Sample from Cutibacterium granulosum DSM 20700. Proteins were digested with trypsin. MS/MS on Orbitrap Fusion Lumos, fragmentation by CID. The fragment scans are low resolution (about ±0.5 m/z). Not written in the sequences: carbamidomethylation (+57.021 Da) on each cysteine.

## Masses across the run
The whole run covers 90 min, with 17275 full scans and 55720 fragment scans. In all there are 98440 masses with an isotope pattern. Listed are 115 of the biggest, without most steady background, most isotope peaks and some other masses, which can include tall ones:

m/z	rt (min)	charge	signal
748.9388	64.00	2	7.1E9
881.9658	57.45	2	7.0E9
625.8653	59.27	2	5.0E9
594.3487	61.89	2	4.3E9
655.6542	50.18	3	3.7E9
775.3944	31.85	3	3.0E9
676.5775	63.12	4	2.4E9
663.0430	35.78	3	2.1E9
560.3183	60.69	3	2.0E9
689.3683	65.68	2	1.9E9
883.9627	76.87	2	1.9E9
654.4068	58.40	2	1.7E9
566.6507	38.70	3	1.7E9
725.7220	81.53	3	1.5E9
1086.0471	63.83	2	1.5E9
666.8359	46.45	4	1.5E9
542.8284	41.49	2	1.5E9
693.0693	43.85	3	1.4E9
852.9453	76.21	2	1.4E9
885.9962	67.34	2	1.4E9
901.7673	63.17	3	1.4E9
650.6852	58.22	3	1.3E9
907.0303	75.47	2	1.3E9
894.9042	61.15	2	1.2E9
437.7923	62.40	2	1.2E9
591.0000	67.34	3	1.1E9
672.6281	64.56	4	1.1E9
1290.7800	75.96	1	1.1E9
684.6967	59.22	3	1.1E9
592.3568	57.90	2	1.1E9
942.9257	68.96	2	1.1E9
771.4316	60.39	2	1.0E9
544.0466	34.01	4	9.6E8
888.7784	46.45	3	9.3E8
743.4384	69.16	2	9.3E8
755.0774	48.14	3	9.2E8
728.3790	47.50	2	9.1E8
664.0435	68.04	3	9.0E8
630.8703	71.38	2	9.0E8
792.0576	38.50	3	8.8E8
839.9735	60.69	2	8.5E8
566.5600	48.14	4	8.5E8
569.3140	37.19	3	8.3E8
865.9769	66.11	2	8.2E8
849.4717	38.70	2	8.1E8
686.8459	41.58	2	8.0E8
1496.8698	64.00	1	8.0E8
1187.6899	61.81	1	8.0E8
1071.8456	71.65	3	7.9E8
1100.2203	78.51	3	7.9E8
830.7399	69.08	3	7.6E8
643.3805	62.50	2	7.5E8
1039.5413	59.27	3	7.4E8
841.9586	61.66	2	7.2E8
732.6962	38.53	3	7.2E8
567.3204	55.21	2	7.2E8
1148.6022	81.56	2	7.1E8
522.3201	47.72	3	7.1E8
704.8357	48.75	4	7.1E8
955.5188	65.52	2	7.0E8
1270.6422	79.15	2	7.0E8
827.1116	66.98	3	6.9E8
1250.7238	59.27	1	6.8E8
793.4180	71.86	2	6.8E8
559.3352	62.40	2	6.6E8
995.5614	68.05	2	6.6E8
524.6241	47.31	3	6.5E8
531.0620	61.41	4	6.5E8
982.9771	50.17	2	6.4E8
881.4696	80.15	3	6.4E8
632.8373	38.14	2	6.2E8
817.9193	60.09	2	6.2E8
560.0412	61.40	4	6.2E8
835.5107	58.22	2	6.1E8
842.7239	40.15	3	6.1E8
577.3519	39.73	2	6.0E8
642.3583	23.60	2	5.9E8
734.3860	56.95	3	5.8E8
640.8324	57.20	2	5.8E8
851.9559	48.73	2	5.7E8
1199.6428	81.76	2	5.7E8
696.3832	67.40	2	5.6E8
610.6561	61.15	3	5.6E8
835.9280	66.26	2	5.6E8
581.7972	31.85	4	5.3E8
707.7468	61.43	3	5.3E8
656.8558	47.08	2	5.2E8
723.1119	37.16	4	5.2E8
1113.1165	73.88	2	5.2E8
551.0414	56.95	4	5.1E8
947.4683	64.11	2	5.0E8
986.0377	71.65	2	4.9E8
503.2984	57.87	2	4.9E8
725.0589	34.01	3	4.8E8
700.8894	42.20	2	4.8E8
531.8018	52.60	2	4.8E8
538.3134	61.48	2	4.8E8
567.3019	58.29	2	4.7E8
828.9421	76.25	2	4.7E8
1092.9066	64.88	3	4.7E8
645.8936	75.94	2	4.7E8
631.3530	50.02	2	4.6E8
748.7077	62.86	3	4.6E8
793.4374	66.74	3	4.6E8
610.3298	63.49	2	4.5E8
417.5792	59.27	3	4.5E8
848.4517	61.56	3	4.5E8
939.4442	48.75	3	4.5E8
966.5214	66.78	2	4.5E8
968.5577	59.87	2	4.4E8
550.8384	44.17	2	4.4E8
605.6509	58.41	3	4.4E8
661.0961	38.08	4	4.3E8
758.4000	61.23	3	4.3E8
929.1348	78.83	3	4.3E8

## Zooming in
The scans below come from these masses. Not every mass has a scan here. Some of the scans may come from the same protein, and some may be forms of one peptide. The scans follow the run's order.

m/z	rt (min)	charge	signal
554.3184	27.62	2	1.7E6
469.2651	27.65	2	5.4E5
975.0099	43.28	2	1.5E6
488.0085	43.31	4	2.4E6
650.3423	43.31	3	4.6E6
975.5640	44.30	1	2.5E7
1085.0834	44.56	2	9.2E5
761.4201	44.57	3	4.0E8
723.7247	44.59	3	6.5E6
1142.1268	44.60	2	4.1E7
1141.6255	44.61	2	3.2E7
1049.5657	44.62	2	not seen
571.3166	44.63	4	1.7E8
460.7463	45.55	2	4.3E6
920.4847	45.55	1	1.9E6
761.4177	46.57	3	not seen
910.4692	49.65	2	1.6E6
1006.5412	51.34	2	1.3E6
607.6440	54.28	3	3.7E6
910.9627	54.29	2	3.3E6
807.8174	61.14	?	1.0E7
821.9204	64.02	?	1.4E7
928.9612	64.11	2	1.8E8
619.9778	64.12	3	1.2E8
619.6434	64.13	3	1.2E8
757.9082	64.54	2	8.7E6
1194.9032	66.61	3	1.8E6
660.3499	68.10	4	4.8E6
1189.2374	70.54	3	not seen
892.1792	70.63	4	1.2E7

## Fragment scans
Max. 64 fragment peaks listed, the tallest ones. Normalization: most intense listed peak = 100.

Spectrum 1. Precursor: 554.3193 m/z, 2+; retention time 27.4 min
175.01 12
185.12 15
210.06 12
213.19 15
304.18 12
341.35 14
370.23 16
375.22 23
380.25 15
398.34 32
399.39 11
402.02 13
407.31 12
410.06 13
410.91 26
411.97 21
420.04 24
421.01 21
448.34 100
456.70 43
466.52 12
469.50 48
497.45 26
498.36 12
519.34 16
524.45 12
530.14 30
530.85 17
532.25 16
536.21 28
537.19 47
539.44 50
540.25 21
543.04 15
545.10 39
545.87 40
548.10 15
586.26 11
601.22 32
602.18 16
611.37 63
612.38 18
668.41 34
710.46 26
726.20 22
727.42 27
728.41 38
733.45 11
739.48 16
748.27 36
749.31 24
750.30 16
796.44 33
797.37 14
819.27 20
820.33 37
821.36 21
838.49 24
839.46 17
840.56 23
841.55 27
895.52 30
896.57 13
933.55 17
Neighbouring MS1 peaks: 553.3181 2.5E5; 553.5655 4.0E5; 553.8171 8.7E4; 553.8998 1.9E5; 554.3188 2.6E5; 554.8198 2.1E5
Rank 1: GLVGAVGHIER (high)
Identified fragments: 304.18 [y2], 380.25 [b5-18], 398.34 [b5], 399.39 [b5+i], 469.50 [y9(2+)], 497.45 [b6], 545.10 [precursor-18(2+)], 611.37 [y5], 612.38 [y5+i], 710.46 [y6], 838.49 [y8], 933.55 [b10]

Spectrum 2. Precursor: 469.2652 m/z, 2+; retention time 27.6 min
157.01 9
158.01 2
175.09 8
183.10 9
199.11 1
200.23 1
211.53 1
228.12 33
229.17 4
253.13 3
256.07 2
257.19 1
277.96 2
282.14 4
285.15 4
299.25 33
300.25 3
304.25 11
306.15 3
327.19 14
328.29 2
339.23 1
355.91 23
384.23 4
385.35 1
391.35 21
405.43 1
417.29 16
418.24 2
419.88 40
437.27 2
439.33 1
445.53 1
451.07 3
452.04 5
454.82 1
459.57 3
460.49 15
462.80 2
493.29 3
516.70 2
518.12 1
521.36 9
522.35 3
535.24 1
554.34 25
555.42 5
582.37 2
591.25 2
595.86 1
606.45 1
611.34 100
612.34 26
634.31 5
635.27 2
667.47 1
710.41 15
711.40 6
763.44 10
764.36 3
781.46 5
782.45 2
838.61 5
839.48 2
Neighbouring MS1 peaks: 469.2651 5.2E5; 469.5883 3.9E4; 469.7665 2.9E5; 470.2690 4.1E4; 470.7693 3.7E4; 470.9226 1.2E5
Relative to scan 1, the neutral mass is about 170.11 Da lighter. The two peak together, so the shorter may have broken off the longer in the ion source. Shared peaks include that scan's y2, y5, y6 and y8. Moved by the same mass: scan 1's b5 to 228.12 (b3 here), b6 to 327.19 (b4 here), b10 to 763.44 (b8 here).
Rank 1: VGAVGHIER (high)
Identified fragments: 157.01 [b2], 175.09 [y1], 228.12 [b3], 299.25 [a4], 304.25 [y2], 306.15 [y5(2+)], 327.19 [b4], 355.91 [y6(2+)], 384.23 [b5], 385.35 [b5+i], 391.35 [y7(2+)], 417.29 [y3], 418.24 [y3+i], 419.88 [y8(2+)], 460.49 [precursor-18(2+)], 493.29 [a6], 521.36 [b6], 522.35 [b6+i], 554.34 [y4], 555.42 [y4+i], 611.34 [y5], 612.34 [y5+i], 634.31 [b7], 635.27 [b7+i], 710.41 [y6], 711.40 [y6+i], 763.44 [b8], 781.46 [y7], 782.45 [y7+i], 838.61 [y8], 839.48 [y8+i]

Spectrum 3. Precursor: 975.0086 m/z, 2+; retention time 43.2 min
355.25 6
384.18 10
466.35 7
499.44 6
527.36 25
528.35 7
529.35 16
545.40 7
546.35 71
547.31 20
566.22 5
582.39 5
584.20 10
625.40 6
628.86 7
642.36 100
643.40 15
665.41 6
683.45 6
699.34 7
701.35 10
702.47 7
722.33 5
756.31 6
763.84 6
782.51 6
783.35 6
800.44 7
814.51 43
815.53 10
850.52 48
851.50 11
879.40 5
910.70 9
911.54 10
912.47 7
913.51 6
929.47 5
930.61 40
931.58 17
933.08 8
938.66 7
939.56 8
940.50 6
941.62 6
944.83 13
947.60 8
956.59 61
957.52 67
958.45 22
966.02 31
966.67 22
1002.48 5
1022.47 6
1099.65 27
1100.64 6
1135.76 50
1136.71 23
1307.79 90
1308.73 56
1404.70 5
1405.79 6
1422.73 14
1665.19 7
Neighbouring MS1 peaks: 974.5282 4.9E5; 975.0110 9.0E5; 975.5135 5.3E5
Rank 1: KRLEN[Deamidated]GDLGDLYQVATR (high)
Identified fragments: 499.44 [a4], 527.36 [b4], 528.35 [b4+i], 625.40 [b5-17], 642.36 [b5], 643.40 [b5+i], 699.34 [b6], 814.51 [b7], 815.53 [b7+i], 850.52 [y7], 851.50 [y7+i], 947.60 [y8-18], 956.59 [a9], 966.02 [precursor-18(2+)], 1022.47 [y9], 1099.65 [b10], 1100.64 [b10+i], 1135.76 [y10], 1136.71 [y10+i], 1307.79 [y12], 1308.73 [y12+i], 1404.70 [y13-18], 1405.79 [y13-17], 1422.73 [y13]

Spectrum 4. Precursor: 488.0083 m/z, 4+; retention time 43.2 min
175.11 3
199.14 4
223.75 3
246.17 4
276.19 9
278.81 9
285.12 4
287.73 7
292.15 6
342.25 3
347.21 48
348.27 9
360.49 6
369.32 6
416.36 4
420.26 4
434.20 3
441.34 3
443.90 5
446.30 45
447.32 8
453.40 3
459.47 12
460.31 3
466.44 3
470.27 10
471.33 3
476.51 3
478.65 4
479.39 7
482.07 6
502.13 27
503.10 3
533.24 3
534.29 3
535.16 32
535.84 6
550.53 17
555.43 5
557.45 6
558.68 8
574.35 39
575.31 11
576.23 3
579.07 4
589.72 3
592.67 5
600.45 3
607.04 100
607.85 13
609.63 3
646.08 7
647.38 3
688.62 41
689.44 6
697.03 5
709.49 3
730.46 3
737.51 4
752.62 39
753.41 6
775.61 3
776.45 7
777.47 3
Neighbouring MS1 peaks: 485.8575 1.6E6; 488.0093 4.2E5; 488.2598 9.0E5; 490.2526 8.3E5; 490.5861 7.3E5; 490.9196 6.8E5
Rank 1: KRLEN[Deamidated]GDLGDLYQVATR (fairly high)
Identified fragments: 175.11 [y1], 276.19 [y2], 285.12 [b2], 347.21 [y3], 446.30 [y4], 447.32 [y4+i], 459.47 [b12(3+)], 502.13 [b13(3+)], 535.16 [b14(3+)], 550.53 [b10(2+)], 574.35 [y5], 575.31 [y5+i], 607.04 [b11(2+)], 688.62 [b12(2+)], 737.51 [y6], 752.62 [b13(2+)]

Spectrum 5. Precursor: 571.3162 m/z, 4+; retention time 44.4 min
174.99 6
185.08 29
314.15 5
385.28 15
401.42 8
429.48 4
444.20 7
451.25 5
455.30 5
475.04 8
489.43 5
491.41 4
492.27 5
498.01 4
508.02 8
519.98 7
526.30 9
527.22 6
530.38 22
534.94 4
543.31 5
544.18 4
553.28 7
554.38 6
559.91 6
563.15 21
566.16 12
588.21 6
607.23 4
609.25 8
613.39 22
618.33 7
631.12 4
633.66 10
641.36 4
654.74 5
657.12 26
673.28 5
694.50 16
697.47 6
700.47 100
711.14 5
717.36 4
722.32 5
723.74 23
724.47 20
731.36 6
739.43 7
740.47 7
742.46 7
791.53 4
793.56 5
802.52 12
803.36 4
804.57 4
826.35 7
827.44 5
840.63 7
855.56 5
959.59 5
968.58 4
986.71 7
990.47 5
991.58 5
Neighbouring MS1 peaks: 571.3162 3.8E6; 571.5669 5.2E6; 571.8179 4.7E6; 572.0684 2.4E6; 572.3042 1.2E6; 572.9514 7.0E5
Rank 1: LAEAGVHALIEKPLAYDTTAAK (high)
Identified fragments: 185.08 [b2], 314.15 [b3], 385.28 [b4], 491.41 [y5], 633.66 [y18(3+)], 700.47 [y20(3+)], 711.14 [y13(2+)], 723.74 [y21(3+)], 731.36 [b8-18]

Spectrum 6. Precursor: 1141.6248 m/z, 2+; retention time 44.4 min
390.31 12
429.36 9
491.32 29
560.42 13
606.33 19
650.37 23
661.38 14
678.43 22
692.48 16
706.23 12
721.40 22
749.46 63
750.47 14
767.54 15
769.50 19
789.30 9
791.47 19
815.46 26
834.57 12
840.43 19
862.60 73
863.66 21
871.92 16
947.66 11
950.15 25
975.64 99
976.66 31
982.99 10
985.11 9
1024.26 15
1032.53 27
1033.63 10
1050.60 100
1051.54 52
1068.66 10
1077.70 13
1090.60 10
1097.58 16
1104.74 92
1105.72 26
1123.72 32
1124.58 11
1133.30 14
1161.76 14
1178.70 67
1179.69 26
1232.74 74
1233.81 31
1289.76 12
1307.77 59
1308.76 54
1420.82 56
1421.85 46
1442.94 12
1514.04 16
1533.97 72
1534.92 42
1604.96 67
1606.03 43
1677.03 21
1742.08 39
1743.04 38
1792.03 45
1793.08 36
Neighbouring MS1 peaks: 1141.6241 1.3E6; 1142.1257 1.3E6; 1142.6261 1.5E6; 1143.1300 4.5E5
Rank 1: LAEAGVHALIEKPLAYDTTAAK (high)
Identified fragments: 390.31 [y4], 491.32 [y5], 606.33 [y6], 650.37 [a7], 661.38 [b7-17], 678.43 [b7], 721.40 [a8], 749.46 [b8], 750.47 [b8+i], 767.54 [y14(2+)], 769.50 [y7], 834.57 [a9], 840.43 [y8], 862.60 [b9], 863.66 [b9+i], 947.66 [a10], 975.64 [b10], 976.66 [b10+i], 985.11 [y19(2+)], 1032.53 [y10-18], 1050.60 [y10], 1051.54 [y10+i], 1068.66 [b21(2+)], 1104.74 [b11], 1105.72 [b11+i], 1161.76 [y11-17], 1178.70 [y11], 1179.69 [y11+i], 1232.74 [b12], 1233.81 [b12+i], 1289.76 [y12-18], 1307.77 [y12], 1308.76 [y12+i], 1420.82 [y13], 1421.85 [y13+i], 1442.94 [b14], 1514.04 [b15], 1533.97 [y14], 1534.92 [y14+i], 1604.96 [y15], 1606.03 [y15+i], 1677.03 [b16], 1742.08 [y16], 1743.04 [y16+i], 1792.03 [b17], 1793.08 [b17+i]

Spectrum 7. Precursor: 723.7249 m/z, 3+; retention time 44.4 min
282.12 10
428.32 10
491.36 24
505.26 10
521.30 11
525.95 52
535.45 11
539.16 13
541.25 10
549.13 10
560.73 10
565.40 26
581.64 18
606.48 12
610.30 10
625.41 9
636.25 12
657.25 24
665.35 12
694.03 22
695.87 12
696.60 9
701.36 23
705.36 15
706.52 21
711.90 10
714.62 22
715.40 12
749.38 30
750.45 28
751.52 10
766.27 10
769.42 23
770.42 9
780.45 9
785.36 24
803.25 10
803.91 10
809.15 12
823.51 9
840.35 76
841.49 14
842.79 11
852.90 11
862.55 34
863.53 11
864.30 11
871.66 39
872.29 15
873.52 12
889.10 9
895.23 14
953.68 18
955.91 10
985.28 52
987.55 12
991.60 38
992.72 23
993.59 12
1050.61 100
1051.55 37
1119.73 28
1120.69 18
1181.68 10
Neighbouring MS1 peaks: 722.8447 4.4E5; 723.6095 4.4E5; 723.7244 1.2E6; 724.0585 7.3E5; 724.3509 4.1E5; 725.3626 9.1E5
Against scan 6, the neutral mass is about 113.08 Da lighter. The two peak together, so the shorter may have broken off the longer in the ion source. Shared peaks include that scan's y5, y6, y7, y10 and y19(2+). Moved by the same mass: that scan's b7 to 565.40 (b6 here), b9 to 749.38 (b8 here), b10 to 862.55 (b9 here), b11 to 991.60 (b10 here), b12 to 1119.73 (b11 here).
Rank 1: AEAGVHALIEKPLAYDTTAAK (high)
Identified fragments: 428.32 [b5], 491.36 [y5], 525.95 [y10(2+)], 560.73 [b11(2+) or b16(3+)], 565.40 [b6], 606.48 [y6], 665.35 [b13(2+)], 749.38 [b8], 769.42 [y7], 770.42 [y7+i], 803.25 [y15(2+)], 840.35 [y8 or b16(2+)], 862.55 [b9], 863.53 [b9+i], 871.66 [y16(2+)], 953.68 [y9], 985.28 [y19(2+)], 991.60 [b10], 992.72 [b10+i], 1050.61 [y10], 1051.55 [y10+i], 1119.73 [b11], 1120.69 [b11+i]

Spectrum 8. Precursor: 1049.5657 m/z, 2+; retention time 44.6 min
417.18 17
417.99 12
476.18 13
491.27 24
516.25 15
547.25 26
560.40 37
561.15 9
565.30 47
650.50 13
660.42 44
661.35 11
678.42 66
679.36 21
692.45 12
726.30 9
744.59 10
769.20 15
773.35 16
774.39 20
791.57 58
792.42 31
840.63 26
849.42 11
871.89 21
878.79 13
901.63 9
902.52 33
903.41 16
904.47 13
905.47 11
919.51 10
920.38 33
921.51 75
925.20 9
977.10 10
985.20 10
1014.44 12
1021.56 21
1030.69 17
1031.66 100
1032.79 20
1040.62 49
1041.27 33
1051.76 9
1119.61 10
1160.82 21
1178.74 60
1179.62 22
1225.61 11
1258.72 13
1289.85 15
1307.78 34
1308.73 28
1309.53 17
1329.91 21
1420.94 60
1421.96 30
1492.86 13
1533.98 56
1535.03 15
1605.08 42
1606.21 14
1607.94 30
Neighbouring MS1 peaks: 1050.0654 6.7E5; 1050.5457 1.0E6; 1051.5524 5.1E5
Relative to scan 7, the neutral mass is about 71.04 Da lighter. Recurring here: that scan's y5 and y19(2+). Shifted by that mass: that scan's b8 to 678.42 (b7 here), b9 to 791.57 (b8 here).
Rank 1: EAGVHALIEKPLAYDTTAAK (high)
Identified fragments: 491.27 [y5], 565.30 [b6], 650.50 [a7], 660.42 [b7-18], 661.35 [b7-18+i], 678.42 [b7], 679.36 [b7+i], 791.57 [b8], 792.42 [b8+i], 840.63 [y8], 902.52 [b9-18], 903.41 [b9-18+i], 921.51 [y17(2+)], 985.20 [y19(2+)], 1030.69 [b10-18], 1031.66 [b10-17], 1032.79 [b10-17+i], 1040.62 [precursor-18(2+)], 1178.74 [y11], 1179.62 [y11+i], 1258.72 [b12], 1307.78 [y12], 1308.73 [y12+i], 1329.91 [b13], 1420.94 [y13], 1421.96 [y13+i], 1492.86 [b14], 1533.98 [y14], 1535.03 [y14+i], 1605.08 [y15], 1606.21 [y15+i], 1607.94 [b15]

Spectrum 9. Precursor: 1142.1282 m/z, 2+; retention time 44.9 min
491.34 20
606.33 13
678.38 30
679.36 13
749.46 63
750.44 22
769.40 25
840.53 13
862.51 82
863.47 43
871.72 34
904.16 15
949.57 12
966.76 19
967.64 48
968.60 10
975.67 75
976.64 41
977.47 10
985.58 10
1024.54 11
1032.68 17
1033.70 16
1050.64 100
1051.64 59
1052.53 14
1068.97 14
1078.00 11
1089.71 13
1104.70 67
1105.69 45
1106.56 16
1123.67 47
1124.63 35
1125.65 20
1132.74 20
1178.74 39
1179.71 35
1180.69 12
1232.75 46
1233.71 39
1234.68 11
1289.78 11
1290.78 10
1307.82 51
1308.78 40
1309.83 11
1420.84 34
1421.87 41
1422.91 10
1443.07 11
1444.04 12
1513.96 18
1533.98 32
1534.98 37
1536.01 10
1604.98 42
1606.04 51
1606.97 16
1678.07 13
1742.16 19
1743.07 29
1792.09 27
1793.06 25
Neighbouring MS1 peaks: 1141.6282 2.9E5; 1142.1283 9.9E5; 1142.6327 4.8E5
Rank 1: LAEAGVHALIEKPLAYDTTAAK with an M+1 precursor (high)
Identified fragments: 491.34 [y5], 606.33 [y6], 678.38 [b7], 679.36 [b7+i], 749.46 [b8], 750.44 [b8+i], 769.40 [y7], 840.53 [y8], 862.51 [b9], 863.47 [b9+i], 871.72 [y16(2+)], 949.57 [y18(2+)], 975.67 [b10], 976.64 [b10+i], 1032.68 [y10-18], 1050.64 [y10], 1051.64 [y10+i], 1104.70 [b11], 1105.69 [b11+i], 1132.74 [precursor-18(2+)], 1178.74 [y11], 1179.71 [y11+i], 1232.75 [b12], 1233.71 [b12+i], 1289.78 [y12-18], 1307.82 [y12], 1308.78 [y12+i], 1420.84 [y13], 1443.07 [b14], 1444.04 [b14+i], 1513.96 [b15], 1533.98 [y14], 1534.98 [y14+i], 1604.98 [y15], 1606.04 [y15+i], 1742.16 [y16], 1792.09 [b17], 1793.06 [b17+i]

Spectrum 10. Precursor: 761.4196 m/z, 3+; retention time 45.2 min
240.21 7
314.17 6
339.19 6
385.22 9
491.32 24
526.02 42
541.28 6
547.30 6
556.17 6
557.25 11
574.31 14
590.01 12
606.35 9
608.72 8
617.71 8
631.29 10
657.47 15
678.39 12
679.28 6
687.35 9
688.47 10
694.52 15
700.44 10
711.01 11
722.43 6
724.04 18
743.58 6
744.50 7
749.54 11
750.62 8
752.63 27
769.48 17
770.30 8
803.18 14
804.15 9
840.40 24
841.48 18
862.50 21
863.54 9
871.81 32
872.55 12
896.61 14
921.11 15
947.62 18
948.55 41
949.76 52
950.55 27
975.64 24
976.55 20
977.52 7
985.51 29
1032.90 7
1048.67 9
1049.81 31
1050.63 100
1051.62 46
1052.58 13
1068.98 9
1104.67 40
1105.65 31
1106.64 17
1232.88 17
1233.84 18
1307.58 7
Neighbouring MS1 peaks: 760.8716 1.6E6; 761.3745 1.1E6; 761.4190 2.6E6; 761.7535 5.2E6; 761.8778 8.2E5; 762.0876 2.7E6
Same neutral mass as scan 5, at another charge. The peaks in common include that scan's b3, y5, y13(2+), y20(3+) and y21(3+).
Rank 1: LAEAGVHALIEKPLAYDTTAAK (high)
Identified fragments: 314.17 [b3], 385.22 [b4 or y7(2+)], 491.32 [y5], 526.02 [y10(2+)], 541.28 [b6], 590.01 [y11(2+)], 606.35 [y6], 678.39 [b7], 679.28 [b7+i], 700.44 [y20(3+)], 711.01 [y13(2+)], 724.04 [y21(3+)], 749.54 [b8], 769.48 [y7], 770.30 [y7+i], 803.18 [y15(2+)], 840.40 [y8], 862.50 [b9], 863.54 [b9+i], 871.81 [y16(2+)], 896.61 [b17(2+)], 921.11 [y17(2+)], 949.76 [y18(2+)], 975.64 [b10], 985.51 [y19(2+)], 1049.81 [y20(2+)], 1050.63 [y10], 1051.62 [y10+i], 1068.98 [b21(2+)], 1104.67 [b11], 1105.65 [b11+i], 1232.88 [b12]

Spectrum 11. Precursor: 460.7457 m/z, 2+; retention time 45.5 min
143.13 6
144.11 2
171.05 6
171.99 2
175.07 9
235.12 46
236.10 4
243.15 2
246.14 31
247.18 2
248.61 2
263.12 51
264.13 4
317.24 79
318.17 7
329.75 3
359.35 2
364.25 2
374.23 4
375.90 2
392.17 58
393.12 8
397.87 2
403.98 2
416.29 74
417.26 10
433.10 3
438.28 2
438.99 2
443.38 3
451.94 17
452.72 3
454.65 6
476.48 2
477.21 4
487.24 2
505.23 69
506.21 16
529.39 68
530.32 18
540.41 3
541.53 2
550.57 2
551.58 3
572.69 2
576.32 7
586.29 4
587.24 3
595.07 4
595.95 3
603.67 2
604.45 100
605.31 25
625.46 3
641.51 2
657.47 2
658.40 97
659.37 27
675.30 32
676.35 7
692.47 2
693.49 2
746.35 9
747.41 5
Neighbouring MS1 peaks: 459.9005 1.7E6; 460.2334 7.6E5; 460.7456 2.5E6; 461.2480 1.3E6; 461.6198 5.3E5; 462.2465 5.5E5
Rank 1: DFELVAAR (high)
Identified fragments: 175.07 [y1], 235.12 [a2], 246.14 [y2], 263.12 [b2], 317.24 [y3], 329.75 [y6(2+)], 364.25 [a3], 374.23 [b3-18], 392.17 [b3], 393.12 [b3+i], 416.29 [y4], 417.26 [y4+i], 451.94 [precursor-18(2+)], 477.21 [a4], 487.24 [b4-18], 505.23 [b4], 506.21 [b4+i], 529.39 [y5], 530.32 [y5+i], 576.32 [a5], 586.29 [b5-18], 604.45 [b5], 605.31 [b5+i], 658.40 [y6], 659.37 [y6+i], 675.30 [b6], 676.35 [b6+i], 746.35 [b7], 747.41 [b7+i]

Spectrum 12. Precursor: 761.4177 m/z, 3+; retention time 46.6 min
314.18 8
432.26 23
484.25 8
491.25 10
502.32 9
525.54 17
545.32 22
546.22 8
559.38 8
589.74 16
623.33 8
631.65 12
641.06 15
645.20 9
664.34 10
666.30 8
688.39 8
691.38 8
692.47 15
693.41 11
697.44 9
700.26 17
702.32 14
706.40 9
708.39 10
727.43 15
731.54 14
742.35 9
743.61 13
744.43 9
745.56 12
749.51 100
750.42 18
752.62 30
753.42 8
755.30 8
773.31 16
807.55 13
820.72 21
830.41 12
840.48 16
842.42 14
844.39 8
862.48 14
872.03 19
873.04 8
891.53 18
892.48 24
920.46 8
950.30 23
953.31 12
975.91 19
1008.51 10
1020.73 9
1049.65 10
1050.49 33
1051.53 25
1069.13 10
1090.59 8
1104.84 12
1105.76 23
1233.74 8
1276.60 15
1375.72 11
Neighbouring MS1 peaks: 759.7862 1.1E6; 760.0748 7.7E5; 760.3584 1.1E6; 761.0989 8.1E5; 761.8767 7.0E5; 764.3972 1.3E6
Same neutral mass as scan 6, at another charge, but 2 min later. Shared peaks include scan 6's b8, b9, b11, y5, y8 and y10.
Rank 1: LAEAGVHALIEKPLAYDTTAAK (fairly high)
Identified fragments: 314.18 [b3], 491.25 [y5], 589.74 [y11(2+)], 700.26 [y20(3+)], 749.51 [b8], 750.42 [b8+i], 840.48 [y8], 844.39 [b9-18], 862.48 [b9], 1049.65 [y20(2+)], 1050.49 [y10], 1051.53 [y10+i], 1104.84 [b11]

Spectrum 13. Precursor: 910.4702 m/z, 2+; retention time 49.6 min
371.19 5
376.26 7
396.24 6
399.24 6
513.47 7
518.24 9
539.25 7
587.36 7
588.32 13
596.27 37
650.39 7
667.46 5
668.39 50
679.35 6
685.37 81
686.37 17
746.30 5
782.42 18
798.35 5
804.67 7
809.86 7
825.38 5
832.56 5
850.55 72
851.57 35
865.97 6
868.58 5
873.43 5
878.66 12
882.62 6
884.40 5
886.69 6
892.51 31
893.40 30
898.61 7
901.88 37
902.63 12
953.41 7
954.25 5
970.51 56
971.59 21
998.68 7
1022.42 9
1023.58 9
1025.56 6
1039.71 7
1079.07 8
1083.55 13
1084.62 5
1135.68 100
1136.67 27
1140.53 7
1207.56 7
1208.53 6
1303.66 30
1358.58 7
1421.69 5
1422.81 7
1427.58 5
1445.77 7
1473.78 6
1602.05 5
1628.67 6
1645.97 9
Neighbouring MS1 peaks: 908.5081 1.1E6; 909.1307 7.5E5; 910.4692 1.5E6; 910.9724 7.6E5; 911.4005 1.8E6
Relative to scan 3, this peptide measures about 129.08 Da lighter. Shared peaks include that scan's y7, y9 and y10. Moved by the same mass: that scan's b5 to 513.47 (b4 here), b7 to 685.37 (b6 here), b10 to 970.51 (b9 here).
Rank 1: RLENGDLGDLYQVATR (high)
Identified fragments: 371.19 [a3], 399.24 [b3], 513.47 [b4], 667.46 [b6-18], 668.39 [b6-17], 685.37 [b6], 686.37 [b6+i], 798.35 [b7], 850.55 [y7], 851.57 [y7+i], 901.88 [precursor-18(2+)], 953.41 [b9-17], 954.25 [b9-17+i], 970.51 [b9], 971.59 [b9+i], 1022.42 [y9], 1083.55 [b10], 1084.62 [b10+i], 1135.68 [y10], 1136.67 [y10+i], 1421.69 [y13], 1445.77 [a13], 1473.78 [b13], 1645.97 [b15]

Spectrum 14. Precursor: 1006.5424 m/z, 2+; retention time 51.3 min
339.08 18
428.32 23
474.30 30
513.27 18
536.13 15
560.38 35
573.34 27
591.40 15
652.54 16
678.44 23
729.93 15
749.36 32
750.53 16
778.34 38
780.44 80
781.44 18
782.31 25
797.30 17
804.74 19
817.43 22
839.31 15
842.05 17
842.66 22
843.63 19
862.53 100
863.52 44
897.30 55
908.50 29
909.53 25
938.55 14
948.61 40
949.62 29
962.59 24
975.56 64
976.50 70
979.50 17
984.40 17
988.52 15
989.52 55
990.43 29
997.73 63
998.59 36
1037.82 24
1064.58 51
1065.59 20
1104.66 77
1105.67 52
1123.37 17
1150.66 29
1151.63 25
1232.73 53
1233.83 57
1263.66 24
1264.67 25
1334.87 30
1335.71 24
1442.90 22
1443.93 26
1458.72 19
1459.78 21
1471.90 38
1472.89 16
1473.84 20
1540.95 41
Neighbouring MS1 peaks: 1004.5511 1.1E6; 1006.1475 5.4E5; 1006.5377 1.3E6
Compared with scan 12, this peptide measures about 270.16 Da lighter. The peaks in common include scan 12's b8, b9 and b11. Moved by the same mass: that scan's y10 to 780.44 (y7 here).
Rank 1: LAEAGVHALIEKPLAYDTT (high)
Identified fragments: 513.27 [a6], 678.44 [b7], 749.36 [b8], 750.53 [b8+i], 780.44 [y7], 781.44 [y7+i], 862.53 [b9], 863.52 [b9+i], 908.50 [y8], 975.56 [b10], 997.73 [precursor-18(2+)], 1104.66 [b11], 1105.67 [b11+i], 1150.66 [y10], 1151.63 [y10+i], 1232.73 [b12], 1263.66 [y11], 1334.87 [y12], 1335.71 [y12+i], 1442.90 [b14], 1471.90 [y13], 1472.89 [y13+i]

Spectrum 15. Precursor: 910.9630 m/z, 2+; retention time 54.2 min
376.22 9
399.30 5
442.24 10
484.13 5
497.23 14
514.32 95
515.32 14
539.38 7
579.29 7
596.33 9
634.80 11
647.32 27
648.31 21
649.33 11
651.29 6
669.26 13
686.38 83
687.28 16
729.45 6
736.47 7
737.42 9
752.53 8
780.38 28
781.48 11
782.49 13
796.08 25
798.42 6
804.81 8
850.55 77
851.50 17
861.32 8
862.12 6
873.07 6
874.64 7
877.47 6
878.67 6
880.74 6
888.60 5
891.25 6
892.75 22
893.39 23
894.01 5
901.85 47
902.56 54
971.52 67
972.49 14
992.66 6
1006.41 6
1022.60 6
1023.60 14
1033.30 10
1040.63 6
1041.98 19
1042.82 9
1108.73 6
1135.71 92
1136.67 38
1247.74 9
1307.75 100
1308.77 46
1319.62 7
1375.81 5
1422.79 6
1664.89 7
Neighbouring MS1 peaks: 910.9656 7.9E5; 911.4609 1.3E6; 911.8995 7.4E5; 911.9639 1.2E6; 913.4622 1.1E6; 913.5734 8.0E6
Compared with scan 13, the neutral mass is about 0.99 Da heavier. The peaks in common include that scan's b3, y7, y9 and y10.
Rank 1: RLEN[Deamidated]GDLGDLYQVATR (high)
Identified fragments: 399.30 [b3], 497.23 [b4-17], 514.32 [b4], 515.32 [b4+i], 669.26 [b6-17], 686.38 [b6], 687.28 [b6+i], 737.42 [y6], 782.49 [b7-17], 850.55 [y7], 851.50 [y7+i], 901.85 [precursor-18(2+)], 971.52 [b9], 972.49 [b9+i], 1022.60 [y9], 1135.71 [y10], 1136.67 [y10+i], 1247.74 [b11], 1307.75 [y12], 1308.77 [y12+i], 1375.81 [b12], 1422.79 [y13], 1664.89 [y15]

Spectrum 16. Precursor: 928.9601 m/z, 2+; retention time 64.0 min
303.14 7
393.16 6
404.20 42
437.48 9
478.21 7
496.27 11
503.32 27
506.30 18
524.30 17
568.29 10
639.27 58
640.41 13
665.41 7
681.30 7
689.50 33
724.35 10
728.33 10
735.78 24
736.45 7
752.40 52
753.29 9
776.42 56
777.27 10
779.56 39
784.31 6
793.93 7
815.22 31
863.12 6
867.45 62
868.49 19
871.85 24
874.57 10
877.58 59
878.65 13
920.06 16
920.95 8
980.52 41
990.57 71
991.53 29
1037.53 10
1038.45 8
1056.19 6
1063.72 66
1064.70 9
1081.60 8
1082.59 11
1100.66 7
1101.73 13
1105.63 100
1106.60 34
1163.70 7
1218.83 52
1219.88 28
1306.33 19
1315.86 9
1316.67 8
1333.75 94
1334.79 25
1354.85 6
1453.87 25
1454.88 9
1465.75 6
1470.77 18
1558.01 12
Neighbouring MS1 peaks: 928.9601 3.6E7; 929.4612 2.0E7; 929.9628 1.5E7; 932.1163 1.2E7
Rank 1: DLASHDIDLTSWVTQR (high)
Identified fragments: 303.14 [y2], 404.20 [y3], 496.27 [a5], 503.32 [y4], 506.30 [b5-18], 524.30 [b5], 639.27 [b6], 640.41 [b6+i], 689.50 [y5], 724.35 [a7], 735.78 [y12(2+)], 752.40 [b7], 753.29 [b7+i], 776.42 [y6], 777.27 [y6+i], 779.56 [y13(2+)], 815.22 [y14(2+)], 867.45 [b8], 868.49 [b8+i], 877.58 [y7], 878.65 [y7+i], 920.06 [precursor-18(2+)], 980.52 [b9], 990.57 [y8], 991.53 [y8+i], 1081.60 [b10], 1105.63 [y9], 1106.60 [y9+i], 1218.83 [y10], 1219.88 [y10+i], 1333.75 [y11], 1334.79 [y11+i], 1354.85 [b12], 1453.87 [b13], 1454.88 [b13+i], 1470.77 [y12], 1558.01 [y13]

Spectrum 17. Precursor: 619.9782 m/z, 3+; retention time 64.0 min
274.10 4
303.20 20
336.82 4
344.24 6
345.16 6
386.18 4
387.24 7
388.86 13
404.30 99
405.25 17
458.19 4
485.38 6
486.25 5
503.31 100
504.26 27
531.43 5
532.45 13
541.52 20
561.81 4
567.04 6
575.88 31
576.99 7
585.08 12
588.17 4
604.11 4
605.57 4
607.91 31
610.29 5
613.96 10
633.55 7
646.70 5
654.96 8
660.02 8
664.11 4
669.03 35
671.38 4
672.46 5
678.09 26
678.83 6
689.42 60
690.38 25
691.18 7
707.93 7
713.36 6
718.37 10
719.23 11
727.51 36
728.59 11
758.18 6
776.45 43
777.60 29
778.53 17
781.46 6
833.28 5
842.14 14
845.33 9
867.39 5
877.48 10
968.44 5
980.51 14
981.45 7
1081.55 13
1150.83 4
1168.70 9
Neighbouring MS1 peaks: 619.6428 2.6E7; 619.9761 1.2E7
Rank 1: DLASHDIDLTSWVTQR with an M+1 precursor (high)
Identified fragments: 303.20 [y2], 386.18 [y3-18], 388.86 [y6(2+)], 404.30 [y3], 405.25 [y3+i], 503.31 [y4], 504.26 [y4+i], 532.45 [b10-18(2+)], 541.52 [b10(2+)], 575.88 [b11-18(2+)], 585.08 [b11(2+)], 613.96 [precursor-18(3+)], 669.03 [b12-18(2+)], 671.38 [y5-18], 672.46 [y5-17], 678.09 [b12(2+)], 689.42 [y5], 690.38 [y5+i], 718.37 [b13-18(2+)], 727.51 [b13(2+)], 776.45 [y6], 842.14 [b15(2+)], 867.39 [b8], 877.48 [y7], 980.51 [b9], 981.45 [b9+i], 1081.55 [b10], 1168.70 [b11]

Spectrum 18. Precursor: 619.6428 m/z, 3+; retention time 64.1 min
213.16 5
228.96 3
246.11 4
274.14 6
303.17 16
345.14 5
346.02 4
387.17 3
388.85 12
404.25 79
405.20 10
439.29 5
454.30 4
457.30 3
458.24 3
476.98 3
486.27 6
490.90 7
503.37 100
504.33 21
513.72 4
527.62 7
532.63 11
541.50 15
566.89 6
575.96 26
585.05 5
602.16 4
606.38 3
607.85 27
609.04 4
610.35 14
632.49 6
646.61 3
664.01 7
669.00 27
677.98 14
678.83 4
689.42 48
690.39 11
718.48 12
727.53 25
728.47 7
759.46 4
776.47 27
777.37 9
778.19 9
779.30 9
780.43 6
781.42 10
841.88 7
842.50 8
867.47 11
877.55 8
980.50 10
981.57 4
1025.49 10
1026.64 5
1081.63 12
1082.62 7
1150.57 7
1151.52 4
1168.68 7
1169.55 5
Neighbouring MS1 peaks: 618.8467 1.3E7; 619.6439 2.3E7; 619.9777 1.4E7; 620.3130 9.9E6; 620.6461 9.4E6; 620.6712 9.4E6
Same neutral mass as scan 16, in a different charge state and at about the same time. Recurring here: that scan's b10, y2, y3, y4, y5, y6, y7 and y13(2+).
Rank 1: DLASHDIDLTSWVTQR (high)
Identified fragments: 303.17 [y2], 388.85 [y6(2+)], 404.25 [y3], 405.20 [y3+i], 439.29 [y7(2+)], 486.27 [y4-17], 503.37 [y4], 504.33 [y4+i], 541.50 [b10(2+)], 585.05 [b11(2+)], 669.00 [b12-18(2+)], 677.98 [b12(2+)], 689.42 [y5], 690.39 [y5+i], 718.48 [b13-18(2+)], 727.53 [b13(2+)], 759.46 [y6-17], 776.47 [y6], 777.37 [y6+i], 779.30 [y13(2+)], 841.88 [b15(2+)], 867.47 [b8], 877.55 [y7], 980.50 [b9], 981.57 [b9+i], 1081.63 [b10], 1082.62 [b10+i], 1150.57 [b11-18], 1151.52 [b11-18+i], 1168.68 [b11], 1169.55 [b11+i]

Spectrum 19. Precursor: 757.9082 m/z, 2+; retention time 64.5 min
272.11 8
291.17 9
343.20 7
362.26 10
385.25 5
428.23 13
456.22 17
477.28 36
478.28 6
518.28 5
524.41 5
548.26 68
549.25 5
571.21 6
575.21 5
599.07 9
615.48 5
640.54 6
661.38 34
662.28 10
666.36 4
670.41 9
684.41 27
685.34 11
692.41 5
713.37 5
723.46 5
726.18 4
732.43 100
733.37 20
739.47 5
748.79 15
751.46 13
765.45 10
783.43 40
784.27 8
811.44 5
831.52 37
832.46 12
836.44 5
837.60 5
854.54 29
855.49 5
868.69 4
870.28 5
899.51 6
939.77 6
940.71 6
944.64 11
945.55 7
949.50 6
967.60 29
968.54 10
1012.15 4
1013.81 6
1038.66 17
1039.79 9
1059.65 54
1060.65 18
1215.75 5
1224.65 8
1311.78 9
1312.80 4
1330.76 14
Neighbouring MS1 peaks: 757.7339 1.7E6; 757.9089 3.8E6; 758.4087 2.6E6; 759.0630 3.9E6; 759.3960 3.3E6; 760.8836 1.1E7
Rank 1: AIDGVDLVAIADASGK (high)
Identified fragments: 291.17 [y3], 362.26 [y4], 428.23 [a5], 456.22 [b5], 477.28 [y5], 478.28 [y5+i], 548.26 [y6], 549.25 [y6+i], 661.38 [y7], 662.28 [y7+i], 666.36 [b7-18], 684.41 [b7], 685.34 [b7+i], 732.43 [y8], 733.37 [y8+i], 748.79 [precursor-18(2+)], 765.45 [b8-18], 783.43 [b8], 784.27 [b8+i], 831.52 [y9], 832.46 [y9+i], 836.44 [b9-18], 854.54 [b9], 855.49 [b9+i], 944.64 [y10], 945.55 [y10+i], 949.50 [b10-18], 967.60 [b10], 968.54 [b10+i], 1038.66 [b11], 1039.79 [b11+i], 1059.65 [y11], 1060.65 [y11+i], 1215.75 [y13], 1224.65 [b13], 1311.78 [b14], 1330.76 [y14]

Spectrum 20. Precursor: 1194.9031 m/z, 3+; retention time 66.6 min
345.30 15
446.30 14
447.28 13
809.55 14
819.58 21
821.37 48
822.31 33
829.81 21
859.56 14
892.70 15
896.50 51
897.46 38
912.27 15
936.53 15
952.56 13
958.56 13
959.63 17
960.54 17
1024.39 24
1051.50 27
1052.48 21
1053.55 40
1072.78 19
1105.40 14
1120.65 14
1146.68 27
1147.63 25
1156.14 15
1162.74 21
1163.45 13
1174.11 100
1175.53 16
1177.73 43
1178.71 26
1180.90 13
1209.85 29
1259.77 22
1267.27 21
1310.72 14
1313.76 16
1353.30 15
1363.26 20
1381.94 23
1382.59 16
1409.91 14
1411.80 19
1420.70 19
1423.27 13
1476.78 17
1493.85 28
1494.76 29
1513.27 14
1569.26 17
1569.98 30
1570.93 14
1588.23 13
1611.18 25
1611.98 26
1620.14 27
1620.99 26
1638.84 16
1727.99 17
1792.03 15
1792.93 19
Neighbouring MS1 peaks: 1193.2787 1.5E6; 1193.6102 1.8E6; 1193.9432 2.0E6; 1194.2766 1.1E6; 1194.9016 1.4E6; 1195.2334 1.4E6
Rank 1: AGREYEDMVSATCQLSGGLM[Oxidation]SNHLVNWLTPTK with an M+1 precursor (very low); else AGREYEDMVSATCQLSGGLM[Oxidation]SN[Deamidated]HLVNWLTPTK (very low); else AGREYEDMVSATCQLSGGLM[Oxidation]SNHLVN[Deamidated]WLTPTK (very low); else AGREYEDMVSATCQ[Deamidated]LSGGLM[Oxidation]SNHLVNWLTPTK (very low)
Identified fragments (top candidate): 345.30 [y3], 446.30 [y4], 821.37 [b7], 822.31 [b7+i], 859.56 [y7], 892.70 [y16(2+)], 952.56 [b8], 958.56 [y8], 959.63 [y26(3+)], 1051.50 [b9], 1052.48 [b9+i], 1053.55 [y9-18], 1120.65 [b10-18], 1310.72 [b12], 1353.30 [b25-18(2+)], 1409.91 [y12]

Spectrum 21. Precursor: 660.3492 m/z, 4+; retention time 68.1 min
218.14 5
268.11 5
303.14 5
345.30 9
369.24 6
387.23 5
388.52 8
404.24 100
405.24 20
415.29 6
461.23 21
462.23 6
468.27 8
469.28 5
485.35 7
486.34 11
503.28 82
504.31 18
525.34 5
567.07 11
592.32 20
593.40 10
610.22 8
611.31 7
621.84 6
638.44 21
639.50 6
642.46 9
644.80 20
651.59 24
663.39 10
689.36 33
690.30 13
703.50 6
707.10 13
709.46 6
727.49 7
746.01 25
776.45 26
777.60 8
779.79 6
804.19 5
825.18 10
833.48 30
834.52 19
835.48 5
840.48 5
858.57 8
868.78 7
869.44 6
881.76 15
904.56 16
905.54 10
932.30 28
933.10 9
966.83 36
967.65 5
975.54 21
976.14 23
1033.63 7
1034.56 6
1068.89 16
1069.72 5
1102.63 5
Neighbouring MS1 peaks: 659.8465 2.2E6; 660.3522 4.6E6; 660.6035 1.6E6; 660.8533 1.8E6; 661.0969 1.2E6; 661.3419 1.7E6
Relative to scan 18, this peptide measures about 781.46 Da heavier. Recurring here: that scan's y2, y3, y4, y5 and y6. Moved by the same mass, divided by the ion's charge: that scan's b10(2+) to 932.30 (b18(2+) here), b11(2+) to 975.54 (b19(2+) here), b12(2+) to 1068.89 (b20(2+) here).
Rank 1: IADVGVVKDLASHDIDLTSWVTQR (fairly high)
Identified fragments: 303.14 [y2], 345.30 [y5(2+)], 387.23 [y3-17], 404.24 [y3], 405.24 [y3+i], 486.34 [y4-17], 503.28 [y4], 504.31 [y4+i], 689.36 [y5], 690.30 [y5+i], 746.01 [b21(3+)], 776.45 [y6], 777.60 [y6+i], 825.18 [b16(2+)], 881.76 [b17(2+)], 932.30 [b18(2+)], 966.83 [b19-18(2+)], 975.54 [b19(2+)], 1033.63 [y18-18(2+)], 1068.89 [b20(2+)]

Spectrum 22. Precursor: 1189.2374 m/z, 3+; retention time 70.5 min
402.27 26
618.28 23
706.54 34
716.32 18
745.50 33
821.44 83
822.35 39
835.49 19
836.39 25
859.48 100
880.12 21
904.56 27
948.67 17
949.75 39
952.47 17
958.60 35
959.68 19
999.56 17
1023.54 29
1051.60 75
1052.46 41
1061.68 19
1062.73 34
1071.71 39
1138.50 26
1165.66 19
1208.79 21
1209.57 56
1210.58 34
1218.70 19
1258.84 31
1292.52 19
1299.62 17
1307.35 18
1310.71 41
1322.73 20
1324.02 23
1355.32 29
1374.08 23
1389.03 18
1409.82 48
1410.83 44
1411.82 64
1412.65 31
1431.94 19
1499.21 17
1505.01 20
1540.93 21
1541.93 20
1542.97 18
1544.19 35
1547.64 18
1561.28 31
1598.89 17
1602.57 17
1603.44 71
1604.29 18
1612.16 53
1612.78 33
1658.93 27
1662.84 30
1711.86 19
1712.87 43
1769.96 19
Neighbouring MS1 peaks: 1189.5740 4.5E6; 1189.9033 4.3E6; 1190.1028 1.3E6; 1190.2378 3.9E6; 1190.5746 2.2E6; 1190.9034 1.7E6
Rank 1: AGREYEDMVSATCQLSGGLMSNHLVNWLTPTK (high)
Identified fragments: 745.50 [y6], 821.44 [b7], 822.35 [b7+i], 859.48 [y7], 952.47 [b8], 958.60 [y8], 959.68 [y8+i], 1023.54 [a9], 1051.60 [b9 or y28(3+)], 1071.71 [y9], 1138.50 [b10], 1165.66 [y31(3+)], 1208.79 [y10], 1209.57 [b11], 1210.58 [b11+i], 1310.71 [b12], 1322.73 [y11], 1409.82 [y12], 1410.83 [y12+i], 1540.93 [y13], 1541.93 [y13+i], 1711.86 [b15]

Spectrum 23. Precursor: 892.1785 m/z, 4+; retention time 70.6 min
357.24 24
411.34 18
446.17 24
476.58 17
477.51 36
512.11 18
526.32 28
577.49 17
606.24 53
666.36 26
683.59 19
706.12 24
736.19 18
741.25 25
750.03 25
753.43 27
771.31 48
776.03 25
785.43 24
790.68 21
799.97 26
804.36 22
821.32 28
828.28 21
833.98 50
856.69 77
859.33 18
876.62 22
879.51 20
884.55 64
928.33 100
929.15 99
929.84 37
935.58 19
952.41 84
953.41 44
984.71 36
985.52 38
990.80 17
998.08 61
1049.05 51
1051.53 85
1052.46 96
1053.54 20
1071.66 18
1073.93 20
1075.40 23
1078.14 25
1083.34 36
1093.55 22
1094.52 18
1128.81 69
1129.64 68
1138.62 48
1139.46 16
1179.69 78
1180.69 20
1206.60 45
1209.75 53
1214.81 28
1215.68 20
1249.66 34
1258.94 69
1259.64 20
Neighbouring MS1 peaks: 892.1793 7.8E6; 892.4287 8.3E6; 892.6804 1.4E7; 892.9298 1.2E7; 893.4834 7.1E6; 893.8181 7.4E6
The same neutral mass as scan 22, in a different charge state and at about the same time. Recurring here: scan 22's b7, b8, b10, b11, y7 and y9.
Rank 1: AGREYEDMVSATCQLSGGLMSNHLVNWLTPTK (high)
Identified fragments: 411.34 [b7(2+)], 446.17 [y4], 526.32 [b9(2+)], 577.49 [b5], 736.19 [b13(2+)], 799.97 [b14(2+)], 804.36 [b7-17 or y22-18(3+)], 821.32 [b7], 856.69 [b15(2+)], 859.33 [y7], 884.55 [y16(2+)], 928.33 [y17(2+) or b17(2+)], 952.41 [b8], 953.41 [b8+i], 984.71 [y18(2+)], 1049.05 [y19(2+)], 1051.53 [b9], 1071.66 [y9], 1128.81 [y20(2+)], 1138.62 [b10], 1139.46 [b10+i], 1209.75 [b11], 1214.81 [y22(2+)]

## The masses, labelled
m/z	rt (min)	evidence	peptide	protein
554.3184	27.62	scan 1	GLVGAVGHIER	Dehydrogenase (A0A9X5LTY0)
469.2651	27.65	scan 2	VGAVGHIER	Dehydrogenase (A0A9X5LTY0)
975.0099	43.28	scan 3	KRLEN[Deamidated]GDLGDLYQVATR	Dehydrogenase (A0A9X5LTY0)
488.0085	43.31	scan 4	KRLEN[Deamidated]GDLGDLYQVATR	Dehydrogenase (A0A9X5LTY0)
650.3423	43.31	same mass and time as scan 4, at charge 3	KRLEN[Deamidated]GDLGDLYQVATR	Dehydrogenase (A0A9X5LTY0)
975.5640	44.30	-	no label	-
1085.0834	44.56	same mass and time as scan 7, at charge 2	AEAGVHALIEKPLAYDTTAAK	Dehydrogenase (A0A9X5LTY0)
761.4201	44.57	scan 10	LAEAGVHALIEKPLAYDTTAAK	Dehydrogenase (A0A9X5LTY0)
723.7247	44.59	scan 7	AEAGVHALIEKPLAYDTTAAK	Dehydrogenase (A0A9X5LTY0)
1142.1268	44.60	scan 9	LAEAGVHALIEKPLAYDTTAAK with an M+1 precursor	Dehydrogenase (A0A9X5LTY0)
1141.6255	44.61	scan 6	LAEAGVHALIEKPLAYDTTAAK	Dehydrogenase (A0A9X5LTY0)
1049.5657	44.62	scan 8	EAGVHALIEKPLAYDTTAAK	Dehydrogenase (A0A9X5LTY0)
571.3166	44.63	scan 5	LAEAGVHALIEKPLAYDTTAAK	Dehydrogenase (A0A9X5LTY0)
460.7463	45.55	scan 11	DFELVAAR	Dehydrogenase (A0A9X5LTY0)
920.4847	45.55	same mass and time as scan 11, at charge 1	DFELVAAR	Dehydrogenase (A0A9X5LTY0)
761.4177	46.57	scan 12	LAEAGVHALIEKPLAYDTTAAK	Dehydrogenase (A0A9X5LTY0)
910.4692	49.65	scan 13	RLENGDLGDLYQVATR	Dehydrogenase (A0A9X5LTY0)
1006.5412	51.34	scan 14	LAEAGVHALIEKPLAYDTT	Dehydrogenase (A0A9X5LTY0)
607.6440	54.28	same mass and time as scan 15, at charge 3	RLEN[Deamidated]GDLGDLYQVATR	Dehydrogenase (A0A9X5LTY0)
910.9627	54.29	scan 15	RLEN[Deamidated]GDLGDLYQVATR	Dehydrogenase (A0A9X5LTY0)
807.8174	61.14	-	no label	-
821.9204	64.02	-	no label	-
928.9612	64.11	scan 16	DLASHDIDLTSWVTQR	Dehydrogenase (A0A9X5LTY0)
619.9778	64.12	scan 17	DLASHDIDLTSWVTQR with an M+1 precursor	Dehydrogenase (A0A9X5LTY0)
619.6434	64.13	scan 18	DLASHDIDLTSWVTQR	Dehydrogenase (A0A9X5LTY0)
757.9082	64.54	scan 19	AIDGVDLVAIADASGK	Dehydrogenase (A0A9X5LTY0)
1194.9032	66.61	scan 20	AGREYEDMVSATCQLSGGLM[Oxidation]SNHLVNWLTPTK with an M+1 precursor (only a guess)	Dehydrogenase (A0A9X5LTY0), if the peptide is right
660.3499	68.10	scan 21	IADVGVVKDLASHDIDLTSWVTQR	Dehydrogenase (A0A9X5LTY0)
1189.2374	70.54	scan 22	AGREYEDMVSATCQLSGGLMSNHLVNWLTPTK	Dehydrogenase (A0A9X5LTY0)
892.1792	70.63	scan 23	AGREYEDMVSATCQLSGGLMSNHLVNWLTPTK	Dehydrogenase (A0A9X5LTY0)

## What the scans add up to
- Scans 1, 2, 3, 4, 5, 6, 7, 8, 9, 10, 11, 12, 13, 14, 15, 16, 17, 18, 19, 21, 22 and 23: 13 peptides of Dehydrogenase (L860_08840, A0A9X5LTY0). These scans cover residues 24-39, 81-102, 112-122, 132-148, 157-188 and 193-224 of its 330 residues. Scan 20 may belong here too.